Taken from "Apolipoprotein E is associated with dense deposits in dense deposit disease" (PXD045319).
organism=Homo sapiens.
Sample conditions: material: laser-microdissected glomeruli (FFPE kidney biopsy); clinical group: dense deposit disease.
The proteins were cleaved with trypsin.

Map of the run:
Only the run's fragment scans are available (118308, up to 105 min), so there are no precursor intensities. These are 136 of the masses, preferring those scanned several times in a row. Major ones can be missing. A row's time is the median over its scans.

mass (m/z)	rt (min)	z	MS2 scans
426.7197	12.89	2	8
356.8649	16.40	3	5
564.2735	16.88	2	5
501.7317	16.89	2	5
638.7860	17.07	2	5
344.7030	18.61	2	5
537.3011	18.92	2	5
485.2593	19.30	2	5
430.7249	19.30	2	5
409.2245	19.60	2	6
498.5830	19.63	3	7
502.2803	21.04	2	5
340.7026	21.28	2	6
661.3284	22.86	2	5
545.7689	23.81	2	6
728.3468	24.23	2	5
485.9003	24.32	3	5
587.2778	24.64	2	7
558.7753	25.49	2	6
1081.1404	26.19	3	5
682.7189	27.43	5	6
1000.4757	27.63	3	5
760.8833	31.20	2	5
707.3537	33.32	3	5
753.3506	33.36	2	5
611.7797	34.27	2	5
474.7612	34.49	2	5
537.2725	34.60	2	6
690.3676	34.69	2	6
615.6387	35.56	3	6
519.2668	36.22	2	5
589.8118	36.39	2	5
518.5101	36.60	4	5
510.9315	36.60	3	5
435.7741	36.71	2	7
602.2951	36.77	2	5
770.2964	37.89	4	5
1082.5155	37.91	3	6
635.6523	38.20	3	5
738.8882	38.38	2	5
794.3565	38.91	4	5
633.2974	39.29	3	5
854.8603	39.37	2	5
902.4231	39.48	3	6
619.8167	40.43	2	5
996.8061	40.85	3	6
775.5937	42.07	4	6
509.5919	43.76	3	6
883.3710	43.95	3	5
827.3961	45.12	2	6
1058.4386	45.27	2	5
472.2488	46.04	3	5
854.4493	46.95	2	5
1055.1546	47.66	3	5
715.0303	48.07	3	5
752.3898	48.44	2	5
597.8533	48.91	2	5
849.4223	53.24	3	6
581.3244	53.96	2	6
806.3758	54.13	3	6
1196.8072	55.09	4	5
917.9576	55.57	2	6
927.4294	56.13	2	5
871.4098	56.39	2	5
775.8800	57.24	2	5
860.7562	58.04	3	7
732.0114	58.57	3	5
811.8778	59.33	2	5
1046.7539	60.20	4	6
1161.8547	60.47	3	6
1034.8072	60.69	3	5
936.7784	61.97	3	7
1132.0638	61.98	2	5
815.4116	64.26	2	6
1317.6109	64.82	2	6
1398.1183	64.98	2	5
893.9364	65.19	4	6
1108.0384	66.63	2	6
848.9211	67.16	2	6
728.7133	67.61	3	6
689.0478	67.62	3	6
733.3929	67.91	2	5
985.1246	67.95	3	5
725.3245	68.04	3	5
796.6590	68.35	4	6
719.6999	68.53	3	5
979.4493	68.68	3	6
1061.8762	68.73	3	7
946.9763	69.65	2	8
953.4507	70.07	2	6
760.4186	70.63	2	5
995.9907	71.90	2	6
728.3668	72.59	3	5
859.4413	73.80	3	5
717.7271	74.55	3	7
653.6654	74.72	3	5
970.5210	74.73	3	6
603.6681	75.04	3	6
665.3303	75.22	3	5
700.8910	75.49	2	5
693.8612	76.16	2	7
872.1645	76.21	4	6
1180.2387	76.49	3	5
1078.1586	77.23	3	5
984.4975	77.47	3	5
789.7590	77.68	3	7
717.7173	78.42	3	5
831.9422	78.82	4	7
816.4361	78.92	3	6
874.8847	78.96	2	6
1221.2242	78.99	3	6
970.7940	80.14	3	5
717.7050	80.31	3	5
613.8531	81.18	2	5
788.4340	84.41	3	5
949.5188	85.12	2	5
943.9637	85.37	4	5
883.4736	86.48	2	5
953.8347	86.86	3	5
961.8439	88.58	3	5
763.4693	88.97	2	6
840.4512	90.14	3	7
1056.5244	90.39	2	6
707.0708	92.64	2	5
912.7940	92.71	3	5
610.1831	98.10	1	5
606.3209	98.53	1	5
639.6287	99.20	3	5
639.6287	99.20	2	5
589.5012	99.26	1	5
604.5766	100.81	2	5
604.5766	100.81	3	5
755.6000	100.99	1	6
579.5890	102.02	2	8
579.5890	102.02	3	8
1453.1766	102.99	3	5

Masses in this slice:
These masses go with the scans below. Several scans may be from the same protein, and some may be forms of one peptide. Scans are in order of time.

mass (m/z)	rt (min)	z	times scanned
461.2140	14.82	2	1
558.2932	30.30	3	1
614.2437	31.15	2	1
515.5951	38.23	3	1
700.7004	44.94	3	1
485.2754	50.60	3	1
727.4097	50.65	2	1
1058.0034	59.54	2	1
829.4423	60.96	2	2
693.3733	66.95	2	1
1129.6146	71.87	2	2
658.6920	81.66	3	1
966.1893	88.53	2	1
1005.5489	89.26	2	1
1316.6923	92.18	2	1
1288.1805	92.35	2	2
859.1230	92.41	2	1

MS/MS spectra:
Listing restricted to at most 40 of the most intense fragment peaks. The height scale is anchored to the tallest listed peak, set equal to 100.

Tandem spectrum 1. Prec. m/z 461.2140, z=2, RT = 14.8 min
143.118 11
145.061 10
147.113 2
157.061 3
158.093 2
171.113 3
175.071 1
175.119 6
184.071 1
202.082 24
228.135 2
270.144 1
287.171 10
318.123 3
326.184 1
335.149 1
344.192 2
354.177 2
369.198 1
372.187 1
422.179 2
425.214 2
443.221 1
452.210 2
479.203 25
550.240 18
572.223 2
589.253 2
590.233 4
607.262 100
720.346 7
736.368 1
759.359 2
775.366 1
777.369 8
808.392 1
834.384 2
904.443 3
Potential peptides:
* SGGLGAGSC[+57.0215]R 0.99
Matched peaks: 143.118 [GL-CO internal], 145.061 [b2], 158.093 [y1-NH3], 171.113 [GL internal], 175.119 [y1], 184.071 [b3-H2O], 202.082 [b3], 228.135 [GGL internal], 318.123 [y2-NH3], 335.149 [y2], 344.192 [a5], 354.177 [b5-H2O], 372.187 [b5], 422.179 [y3], 425.214 [b6-H2O], 443.221 [b6], 452.210 [p-H2O²⁺], 479.203 [y4], 550.240 [y5], 589.253 [y6-H2O], 590.233 [y6-NH3], 607.262 [y6], 720.346 [y7], 759.359 [y8-H2O], 777.369 [y8], 834.384 [y9]

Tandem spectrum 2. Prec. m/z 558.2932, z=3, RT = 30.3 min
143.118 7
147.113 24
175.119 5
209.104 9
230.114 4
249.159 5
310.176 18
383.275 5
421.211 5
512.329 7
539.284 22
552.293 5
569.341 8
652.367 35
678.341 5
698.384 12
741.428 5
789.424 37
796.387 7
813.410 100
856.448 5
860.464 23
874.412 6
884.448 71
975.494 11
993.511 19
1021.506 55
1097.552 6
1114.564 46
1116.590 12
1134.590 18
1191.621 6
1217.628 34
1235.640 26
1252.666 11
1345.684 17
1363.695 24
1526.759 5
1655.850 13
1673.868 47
Potential peptides:
* RLLEGEDAHLTQYK 0.99
Matched peaks: 147.113 [y1], 209.104 [AH internal], 230.114 [TQ internal], 310.176 [y2], 383.275 [b3], 421.211 [y3-NH3], 539.284 [y4], 552.293 [p-H2O³⁺], 569.341 [b5], 652.367 [y5], 698.384 [b6], 789.424 [y6], 796.387 [b7-NH3], 813.410 [b7], 856.448 [a8], 860.464 [y7], 884.448 [b8], 975.494 [y8], 993.511 [a9], 1021.506 [b9], 1116.590 [b10-H2O], 1134.590 [b10], 1217.628 [b11-H2O], 1235.640 [b11], 1345.684 [b12-H2O], 1363.695 [b12], 1526.759 [b13]

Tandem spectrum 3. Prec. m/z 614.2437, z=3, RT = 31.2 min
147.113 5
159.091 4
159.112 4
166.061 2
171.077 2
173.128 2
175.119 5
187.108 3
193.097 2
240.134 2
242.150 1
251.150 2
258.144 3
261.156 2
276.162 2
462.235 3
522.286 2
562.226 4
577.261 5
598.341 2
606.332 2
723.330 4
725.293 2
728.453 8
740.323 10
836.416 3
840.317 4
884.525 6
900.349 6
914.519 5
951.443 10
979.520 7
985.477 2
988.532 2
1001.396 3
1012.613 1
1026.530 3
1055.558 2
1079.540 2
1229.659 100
Potential peptides:
* KESC[+57.0215]GYDTC[+57.0215]YDWEK 0.99
Matched peaks: 147.113 [y1], 159.091 [immonium W], 240.134 [b2-H2O], 258.144 [b2], 462.235 [y3], 562.226 [b5], 577.261 [y4], 725.293 [b6], 740.323 [y5], 840.317 [b7], 900.349 [y6], 1001.396 [y7]
Looks chimeric with: FKDLGEENFK, 2+, precursor 613.81. Ions: 723.330 [y6], 836.416 [y7], 951.443 [y8], 1079.540 [y9]

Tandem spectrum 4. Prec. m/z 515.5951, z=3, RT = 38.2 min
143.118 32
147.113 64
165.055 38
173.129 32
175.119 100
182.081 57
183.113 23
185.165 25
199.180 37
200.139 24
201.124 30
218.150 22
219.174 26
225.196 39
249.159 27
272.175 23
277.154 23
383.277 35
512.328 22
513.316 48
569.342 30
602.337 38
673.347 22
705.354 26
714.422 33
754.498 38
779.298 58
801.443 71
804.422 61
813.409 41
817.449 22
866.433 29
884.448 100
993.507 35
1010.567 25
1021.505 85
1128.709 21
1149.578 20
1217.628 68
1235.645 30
Against scan 2, the neutral mass is about 128.09 Da lighter. Recurring here: that scan's b3, b5, b7, b8, b9 and b11. Shifted by that mass: scan 2's y2 to 182.081 (y1 here).
Potential peptides:
* RLLEGEDAHLTQY 0.99
Matched peaks: 182.081 [y1], 383.277 [b3], 512.328 [b4], 569.342 [b5], 673.347 [b12-H2O²⁺], 813.409 [b7], 866.433 [b8-H2O], 884.448 [b8], 993.507 [a9], 1021.505 [b9], 1217.628 [b11-H2O], 1235.645 [b11]

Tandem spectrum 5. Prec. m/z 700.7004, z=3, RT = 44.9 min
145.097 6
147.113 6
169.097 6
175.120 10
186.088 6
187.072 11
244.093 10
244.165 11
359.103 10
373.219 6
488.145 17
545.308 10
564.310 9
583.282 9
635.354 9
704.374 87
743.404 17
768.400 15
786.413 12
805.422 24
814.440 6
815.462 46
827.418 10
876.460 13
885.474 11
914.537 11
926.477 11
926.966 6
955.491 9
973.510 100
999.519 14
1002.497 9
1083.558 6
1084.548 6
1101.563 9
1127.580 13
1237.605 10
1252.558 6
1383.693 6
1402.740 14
Potential peptides:
* TAKPFPGSVNQPATPFSPTR 0.99
Matched peaks: 145.097 [a2], 169.097 [PA internal], 175.120 [y1], 373.219 [y3], 545.308 [b5], 583.282 [PGSVNQ internal], 704.374 [y6], 768.400 [b8-H2O], 786.413 [b8], 805.422 [y7], 876.460 [y8], 885.474 [b9], 955.491 [y9-H2O], 973.510 [y9], 999.519 [b10], 1083.558 [y10-H2O], 1084.548 [y10-NH3], 1101.563 [y10], 1127.580 [b11], 1383.693 [y13-H2O]

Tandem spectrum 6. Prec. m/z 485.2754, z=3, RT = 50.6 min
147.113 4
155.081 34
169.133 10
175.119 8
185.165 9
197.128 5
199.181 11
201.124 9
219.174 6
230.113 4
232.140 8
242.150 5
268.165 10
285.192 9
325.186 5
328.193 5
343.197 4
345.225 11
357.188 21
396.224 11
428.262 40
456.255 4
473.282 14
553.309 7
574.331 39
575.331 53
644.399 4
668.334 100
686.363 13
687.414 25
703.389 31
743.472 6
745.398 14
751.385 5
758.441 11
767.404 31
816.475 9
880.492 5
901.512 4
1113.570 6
Potential peptides:
* REAPVDVLTQIGR 0.99
Matched peaks: 169.133 [PV-CO internal], 175.119 [y1], 197.128 [PV internal], 230.113 [TQ internal], 232.140 [y2], 242.150 [QI internal], 268.165 [APV internal], 325.186 [LTQ-H2O internal], 343.197 [LTQ internal], 345.225 [y3], 357.188 [b3], 456.255 [y4-NH3], 473.282 [y4], 553.309 [b5], 574.331 [y5], 668.334 [b6], 687.414 [y6], 767.404 [b7], 880.492 [b8], 901.512 [y8]

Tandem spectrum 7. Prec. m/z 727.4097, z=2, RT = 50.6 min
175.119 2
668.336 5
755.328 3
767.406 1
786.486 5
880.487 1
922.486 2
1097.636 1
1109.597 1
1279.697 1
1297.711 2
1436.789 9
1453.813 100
The same neutral mass as scan 6, at another charge and at about the same time. The peaks in common include scan 6's b6, b7, b8 and y1.
Potential peptides:
* REAPVDVLTQIGR 0.99
Matched peaks: 175.119 [y1], 668.336 [b6], 767.406 [b7], 786.486 [y7], 880.487 [b8], 1097.636 [y10], 1109.597 [b10], 1279.697 [b12], 1297.711 [y12], 1453.813 [p]

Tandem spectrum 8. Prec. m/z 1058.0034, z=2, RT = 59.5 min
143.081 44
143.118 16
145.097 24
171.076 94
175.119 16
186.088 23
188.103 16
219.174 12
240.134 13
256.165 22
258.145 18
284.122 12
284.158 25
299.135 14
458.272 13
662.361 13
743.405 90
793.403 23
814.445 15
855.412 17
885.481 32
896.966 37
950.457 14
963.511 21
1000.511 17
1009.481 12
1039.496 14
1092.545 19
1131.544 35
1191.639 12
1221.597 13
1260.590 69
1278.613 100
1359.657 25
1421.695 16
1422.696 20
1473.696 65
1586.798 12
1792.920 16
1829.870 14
Potential peptides:
* GQ[+0.9840]VGGEINVEMDAAPGVDLSR 0.70
* anything else 0.30
Matched peaks: 175.119 [y1], 240.134 [AAP internal], 258.145 [a3], 743.405 [y7], 814.445 [y8], 855.412 [b9], 885.481 [y9], 1000.511 [y10], 1131.544 [y11], 1260.590 [y12], 1359.657 [y13], 1473.696 [y14], 1586.798 [y15], 1829.870 [y18]

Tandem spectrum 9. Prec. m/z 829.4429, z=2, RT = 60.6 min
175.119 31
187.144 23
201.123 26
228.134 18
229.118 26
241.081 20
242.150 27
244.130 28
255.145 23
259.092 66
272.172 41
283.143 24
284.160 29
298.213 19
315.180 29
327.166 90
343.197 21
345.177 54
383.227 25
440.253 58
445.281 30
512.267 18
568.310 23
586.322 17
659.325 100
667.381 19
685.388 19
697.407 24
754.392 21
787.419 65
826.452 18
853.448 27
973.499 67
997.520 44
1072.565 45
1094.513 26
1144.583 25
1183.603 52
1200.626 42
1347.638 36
Potential peptides:
* SGVTIQVWKPSVVEE 0.99
Matched peaks: 201.123 [VT internal], 228.134 [QV internal], 229.118 [VE internal], 242.150 [IQ internal], 244.130 [b3], 259.092 [y2-H2O], 284.160 [PSV internal], 315.180 [WK internal], 327.166 [b4-H2O], 343.197 [TIQ internal], 345.177 [b4], 383.227 [PSVV internal], 440.253 [b5-H2O], 568.310 [b6-H2O], 586.322 [b6], 659.325 [y6], 667.381 [b7-H2O], 685.388 [b7], 787.419 [y7], 973.499 [y8], 1072.565 [y9], 1183.603 [y10-NH3], 1200.626 [y10]

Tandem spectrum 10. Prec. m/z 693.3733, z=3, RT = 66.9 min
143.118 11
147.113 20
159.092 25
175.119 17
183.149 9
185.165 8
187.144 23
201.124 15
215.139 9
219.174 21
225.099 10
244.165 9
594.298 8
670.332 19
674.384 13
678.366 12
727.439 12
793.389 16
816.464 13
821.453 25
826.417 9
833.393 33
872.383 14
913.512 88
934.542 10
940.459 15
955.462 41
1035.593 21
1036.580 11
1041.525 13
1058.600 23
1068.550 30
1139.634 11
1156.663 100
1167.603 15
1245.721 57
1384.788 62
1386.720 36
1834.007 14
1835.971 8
Potential peptides:
* HSQFIGYPITLFVEK[+14.0157]ER 0.70
* HSQFIGYPITLFVE[+14.0157]KER 0.10
* HSQFIGYPITLFVEKE[+14.0157]R 0.10
The doubt is over which residue is modified.
Matched peaks (first sequence): 175.119 [y1], 225.099 [b2], 670.332 [b6], 674.384 [y5], 821.453 [y6], 833.393 [b7], 934.542 [y7], 1035.593 [y8], 1245.721 [y10], 1386.720 [b12-H2O]

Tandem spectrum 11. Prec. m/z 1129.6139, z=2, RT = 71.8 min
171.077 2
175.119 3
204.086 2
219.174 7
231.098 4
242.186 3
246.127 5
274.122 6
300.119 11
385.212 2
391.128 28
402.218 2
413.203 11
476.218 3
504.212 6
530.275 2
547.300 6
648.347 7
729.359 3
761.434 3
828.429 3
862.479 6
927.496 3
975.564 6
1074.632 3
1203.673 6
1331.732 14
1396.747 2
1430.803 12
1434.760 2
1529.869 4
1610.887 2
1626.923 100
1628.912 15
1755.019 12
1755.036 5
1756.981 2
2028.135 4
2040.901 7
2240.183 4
Potential peptides:
* TEC[+57.0215]IKPVVQEVLTITPFQR 0.99
Matched peaks: 175.119 [y1], 231.098 [b2], 242.186 [IK internal], 246.127 [C[+57.0215]I-CO internal], 274.122 [C[+57.0215]I internal], 391.128 [b3], 402.218 [C[+57.0215]IK internal], 476.218 [a4], 504.212 [b4], 530.275 [y4-NH3], 547.300 [y4], 648.347 [y5], 729.359 [b6], 761.434 [y6], 828.429 [b7], 862.479 [y7], 927.496 [b8], 975.564 [y8], 1074.632 [y9], 1203.673 [y10], 1331.732 [y11], 1396.747 [b12], 1430.803 [y12], 1529.869 [y13], 1610.887 [b14], 1626.923 [y14], 1755.019 [y15], 2028.135 [y17]

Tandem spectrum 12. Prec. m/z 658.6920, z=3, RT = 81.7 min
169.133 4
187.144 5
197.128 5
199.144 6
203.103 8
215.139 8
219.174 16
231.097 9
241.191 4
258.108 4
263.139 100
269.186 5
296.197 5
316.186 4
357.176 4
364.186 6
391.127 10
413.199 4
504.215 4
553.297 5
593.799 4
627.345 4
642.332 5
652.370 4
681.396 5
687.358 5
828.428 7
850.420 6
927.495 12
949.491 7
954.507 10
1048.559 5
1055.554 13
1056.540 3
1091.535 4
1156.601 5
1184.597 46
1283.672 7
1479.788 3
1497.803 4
Relative to scan 11, this peptide measures about 284.16 Da lighter. Shared peaks include scan 11's b2, b3, b4, b7 and b8. Shifted by that mass: that scan's y4 to 263.139 (y2 here), y5 to 364.186 (y3 here).
Potential peptides:
* TEC[+57.0215]IKPVVQEVLTITPF 0.99
Matched peaks: 169.133 [PV-CO internal], 187.144 [LT-CO internal], 197.128 [PV internal], 199.144 [VV internal], 203.103 [a2], 215.139 [LT internal], 231.097 [b2], 258.108 [QE internal], 263.139 [y2], 296.197 [PVV internal], 316.186 [TIT internal], 357.176 [VQE internal], 364.186 [y3], 391.127 [b3], 504.215 [b4], 553.297 [PVVQE internal], 642.332 [b11²⁺], 652.370 [PVVQEV internal], 828.428 [b7], 927.495 [b8], 1055.554 [b9], 1156.601 [a10], 1184.597 [b10], 1283.672 [b11], 1479.788 [b13-H2O], 1497.803 [b13]

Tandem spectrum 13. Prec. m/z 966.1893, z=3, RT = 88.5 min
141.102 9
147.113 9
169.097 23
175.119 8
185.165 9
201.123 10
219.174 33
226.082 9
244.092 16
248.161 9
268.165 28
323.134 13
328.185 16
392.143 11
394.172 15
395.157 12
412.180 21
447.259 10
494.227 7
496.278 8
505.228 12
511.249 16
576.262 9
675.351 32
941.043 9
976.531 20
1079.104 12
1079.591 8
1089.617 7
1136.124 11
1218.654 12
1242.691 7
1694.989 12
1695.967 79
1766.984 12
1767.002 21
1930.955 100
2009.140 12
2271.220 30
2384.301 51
Potential peptides:
* ENPAVIDFELAPIVDLVRN[+0.9840]IPC[+57.0215]AVTK as its M+2 isotope 0.85
* anything else 0.15
Matched peaks: 141.102 [PA-CO internal], 147.113 [y1], 169.097 [PA internal], 201.123 [y4-NH3²⁺], 226.082 [b2-H2O], 244.092 [b2], 248.161 [y2], 268.165 [PAV internal], 323.134 [b3-H2O], 328.185 [VID internal], 392.143 [DFE internal], 394.172 [b4-H2O], 395.157 [b4-NH3], 412.180 [b4], 494.227 [b5-NH3], 496.278 [PAVID internal], 505.228 [IDFE internal], 511.249 [b5], 675.351 [y6], 1136.124 [y20²⁺], 1695.967 [y15], 1766.984 [y16], 2009.140 [y18], 2271.220 [y20], 2384.301 [y21]

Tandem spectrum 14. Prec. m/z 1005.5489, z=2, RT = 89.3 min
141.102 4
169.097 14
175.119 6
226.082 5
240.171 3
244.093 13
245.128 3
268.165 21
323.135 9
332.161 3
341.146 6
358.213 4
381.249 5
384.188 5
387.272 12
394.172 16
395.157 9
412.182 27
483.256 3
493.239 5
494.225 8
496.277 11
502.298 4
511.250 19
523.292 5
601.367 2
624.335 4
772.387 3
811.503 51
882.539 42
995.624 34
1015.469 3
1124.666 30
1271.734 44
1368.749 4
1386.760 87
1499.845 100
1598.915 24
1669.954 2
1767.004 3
Potential peptides:
* ENPAVIDFELAPIVDLVR 0.99
Matched peaks: 141.102 [PA-CO internal], 169.097 [PA internal], 175.119 [y1], 226.082 [b2-H2O], 244.093 [b2], 268.165 [PAV internal], 323.135 [b3-H2O], 341.146 [b3], 381.249 [PAVI internal], 384.188 [a4], 387.272 [y3], 394.172 [b4-H2O], 395.157 [b4-NH3], 412.182 [b4], 483.256 [a5], 493.239 [b5-H2O], 494.225 [b5-NH3], 496.277 [PAVID internal], 502.298 [y4], 511.250 [b5], 601.367 [y5], 624.335 [b6], 811.503 [y7], 882.539 [y8], 995.624 [y9], 1015.469 [b9], 1124.666 [y10], 1271.734 [y11], 1368.749 [y12-H2O], 1386.760 [y12], 1499.845 [y13], 1598.915 [y14], 1669.954 [y15], 1767.004 [y16]

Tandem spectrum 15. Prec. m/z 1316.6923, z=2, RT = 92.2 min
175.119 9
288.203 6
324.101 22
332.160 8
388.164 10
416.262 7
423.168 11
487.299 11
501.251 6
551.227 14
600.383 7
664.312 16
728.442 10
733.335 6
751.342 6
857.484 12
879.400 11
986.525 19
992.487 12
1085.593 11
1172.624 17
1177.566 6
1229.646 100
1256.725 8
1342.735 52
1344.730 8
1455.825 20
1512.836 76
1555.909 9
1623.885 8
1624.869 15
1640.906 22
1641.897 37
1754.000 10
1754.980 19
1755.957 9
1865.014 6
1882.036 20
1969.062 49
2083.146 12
Potential peptides:
* YC[+57.0215]VQLSQIQGLIGSVEEQLAQLR 0.99
Matched peaks: 175.119 [y1], 288.203 [y2], 324.101 [b2], 388.164 [C[+57.0215]VQ internal], 416.262 [y3], 423.168 [b3], 487.299 [y4], 501.251 [C[+57.0215]VQL internal], 551.227 [b4], 600.383 [y5], 664.312 [b5], 728.442 [y6], 733.335 [b6-H2O], 751.342 [b6], 857.484 [y7], 879.400 [b7], 986.525 [y8], 992.487 [b8], 1085.593 [y9], 1172.624 [y10], 1177.566 [b10], 1229.646 [y11], 1342.735 [y12], 1455.825 [y13], 1512.836 [y14], 1640.906 [y15], 1641.897 [y15+i], 1865.014 [y17-NH3], 1882.036 [y17], 1969.062 [y18]

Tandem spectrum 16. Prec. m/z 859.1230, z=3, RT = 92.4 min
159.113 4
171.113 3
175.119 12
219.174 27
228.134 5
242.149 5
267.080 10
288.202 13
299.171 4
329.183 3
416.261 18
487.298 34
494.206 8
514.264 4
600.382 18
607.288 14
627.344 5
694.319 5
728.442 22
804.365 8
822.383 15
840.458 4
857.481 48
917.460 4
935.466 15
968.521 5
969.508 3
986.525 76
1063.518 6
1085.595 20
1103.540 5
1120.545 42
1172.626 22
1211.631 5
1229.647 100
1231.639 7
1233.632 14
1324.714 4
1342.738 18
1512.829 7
Against scan 15, this peptide measures about 57.02 Da lighter. Shared peaks include that scan's y6, y7, y8, y9, y10, y11, y12 and y14. Shifted by that mass: scan 15's b2 to 267.080, b4 to 494.206, b5 to 607.288, b6 to 694.319, b7 to 822.383.
Potential peptides:
* YCVQLSQIQGLIGSVEEQLAQLR 0.99
Matched peaks: 171.113 [GL internal], 175.119 [y1], 228.134 [VQ internal], 242.149 [QL internal], 267.080 [b2], 288.202 [y2], 299.171 [IQG internal], 329.183 [QLS internal], 416.261 [y3], 487.298 [y4], 494.206 [b4], 600.382 [y5], 607.288 [b5], 694.319 [b6], 728.442 [y6], 804.365 [b7-H2O], 822.383 [b7], 840.458 [y7-NH3], 857.481 [y7], 917.460 [b8-H2O], 935.466 [b8], 968.521 [y8-H2O], 986.525 [y8], 1063.518 [b9], 1085.595 [y9], 1120.545 [b10], 1172.626 [y10], 1211.631 [y11-H2O], 1229.647 [y11], 1233.632 [b11], 1324.714 [y12-H2O], 1342.738 [y12], 1512.829 [y14]

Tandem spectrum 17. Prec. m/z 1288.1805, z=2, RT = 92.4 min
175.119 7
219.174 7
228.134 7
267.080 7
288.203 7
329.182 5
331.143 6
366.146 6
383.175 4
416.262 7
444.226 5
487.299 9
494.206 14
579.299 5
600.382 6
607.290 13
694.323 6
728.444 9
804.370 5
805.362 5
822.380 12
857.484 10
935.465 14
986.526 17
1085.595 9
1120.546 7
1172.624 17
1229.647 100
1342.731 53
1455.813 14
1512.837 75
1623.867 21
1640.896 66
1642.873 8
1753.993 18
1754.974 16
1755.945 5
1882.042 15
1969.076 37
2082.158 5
Same neutral mass as scan 16, in a different charge state and at about the same time. Shared peaks include that scan's y6, y7, y8, y9, y10, y11, y12 and y14.
Potential peptides:
* YCVQLSQIQGLIGSVEEQLAQLR 0.99
Matched peaks: 175.119 [y1], 228.134 [VQ internal], 267.080 [b2], 288.203 [y2], 329.182 [QLS internal], 331.143 [CVQ internal], 366.146 [b3], 416.262 [y3], 444.226 [CVQL internal], 487.299 [y4], 494.206 [b4], 579.299 [a5], 600.382 [y5], 607.290 [b5], 694.323 [b6], 728.444 [y6], 804.370 [b7-H2O], 805.362 [b7-NH3], 822.380 [b7], 857.484 [y7], 935.465 [b8], 986.526 [y8], 1085.595 [y9], 1120.546 [b10], 1172.624 [y10], 1229.647 [y11], 1342.731 [y12], 1455.813 [y13], 1512.837 [y14], 1623.867 [y15-NH3], 1640.896 [y15], 1753.993 [y16], 1882.042 [y17], 1969.076 [y18], 2082.158 [y19]

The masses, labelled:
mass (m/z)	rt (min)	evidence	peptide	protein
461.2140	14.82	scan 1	SGGLGAGSC[+57.0215]R	KRT17 (or a close relative), a contaminant
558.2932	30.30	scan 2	RLLEGEDAHLTQYK	KRT17 (or a close relative), a contaminant
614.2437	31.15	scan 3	KESC[+57.0215]GYDTC[+57.0215]YDWEK	C6
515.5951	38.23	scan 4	RLLEGEDAHLTQY	KRT17 (or a close relative), a contaminant
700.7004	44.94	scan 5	TAKPFPGSVNQPATPFSPTR	SYNPO2
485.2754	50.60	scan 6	REAPVDVLTQIGR	TMEM109
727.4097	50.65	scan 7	REAPVDVLTQIGR	TMEM109
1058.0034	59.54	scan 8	GQ[+0.9840]VGGEINVEMDAAPGVDLSR (uncertain)	KRT17 (or a close relative), a contaminant, if the peptide is right
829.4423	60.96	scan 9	SGVTIQVWKPSVVEE	SYNPO2
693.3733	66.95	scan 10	HSQFIGYPITLFVEK[+14.0157]ER (site uncertain)	HSP90AA1
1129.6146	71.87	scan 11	TEC[+57.0215]IKPVVQEVLTITPFQR	C6
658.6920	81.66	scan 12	TEC[+57.0215]IKPVVQEVLTITPF	C6
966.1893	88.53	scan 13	ENPAVIDFELAPIVDLVRN[+0.9840]IPC[+57.0215]AVTK as its M+2 isotope	C6
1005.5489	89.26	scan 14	ENPAVIDFELAPIVDLVR	C6
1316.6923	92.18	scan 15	YC[+57.0215]VQLSQIQGLIGSVEEQLAQLR	KRT17 (or a close relative), a contaminant
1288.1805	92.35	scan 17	YCVQLSQIQGLIGSVEEQLAQLR	KRT17 (or a close relative), a contaminant
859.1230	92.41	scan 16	YCVQLSQIQGLIGSVEEQLAQLR	KRT17 (or a close relative), a contaminant

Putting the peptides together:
- Scans 1, 2, 4, 15, 16 and 17: 4 peptides of Keratin, type I cytoskeletal 17 (KRT17, Q04695), a common contaminant. These scans cover residues 32-41, 335-357 and 386-399 of its 432 residues. Scan 8 may belong here too.
- Scans 3, 11, 12, 13 and 14: 5 peptides of Complement component C6 (C6, P13671). These scans cover residues 478-503, 702-720 and 859-872 of its 934 residues.
- Scans 5 and 9: 2 peptides of Synaptopodin-2 (SYNPO2, Q9UMS6). These scans cover residues 588-607 and 1079-1093 of its 1093 residues.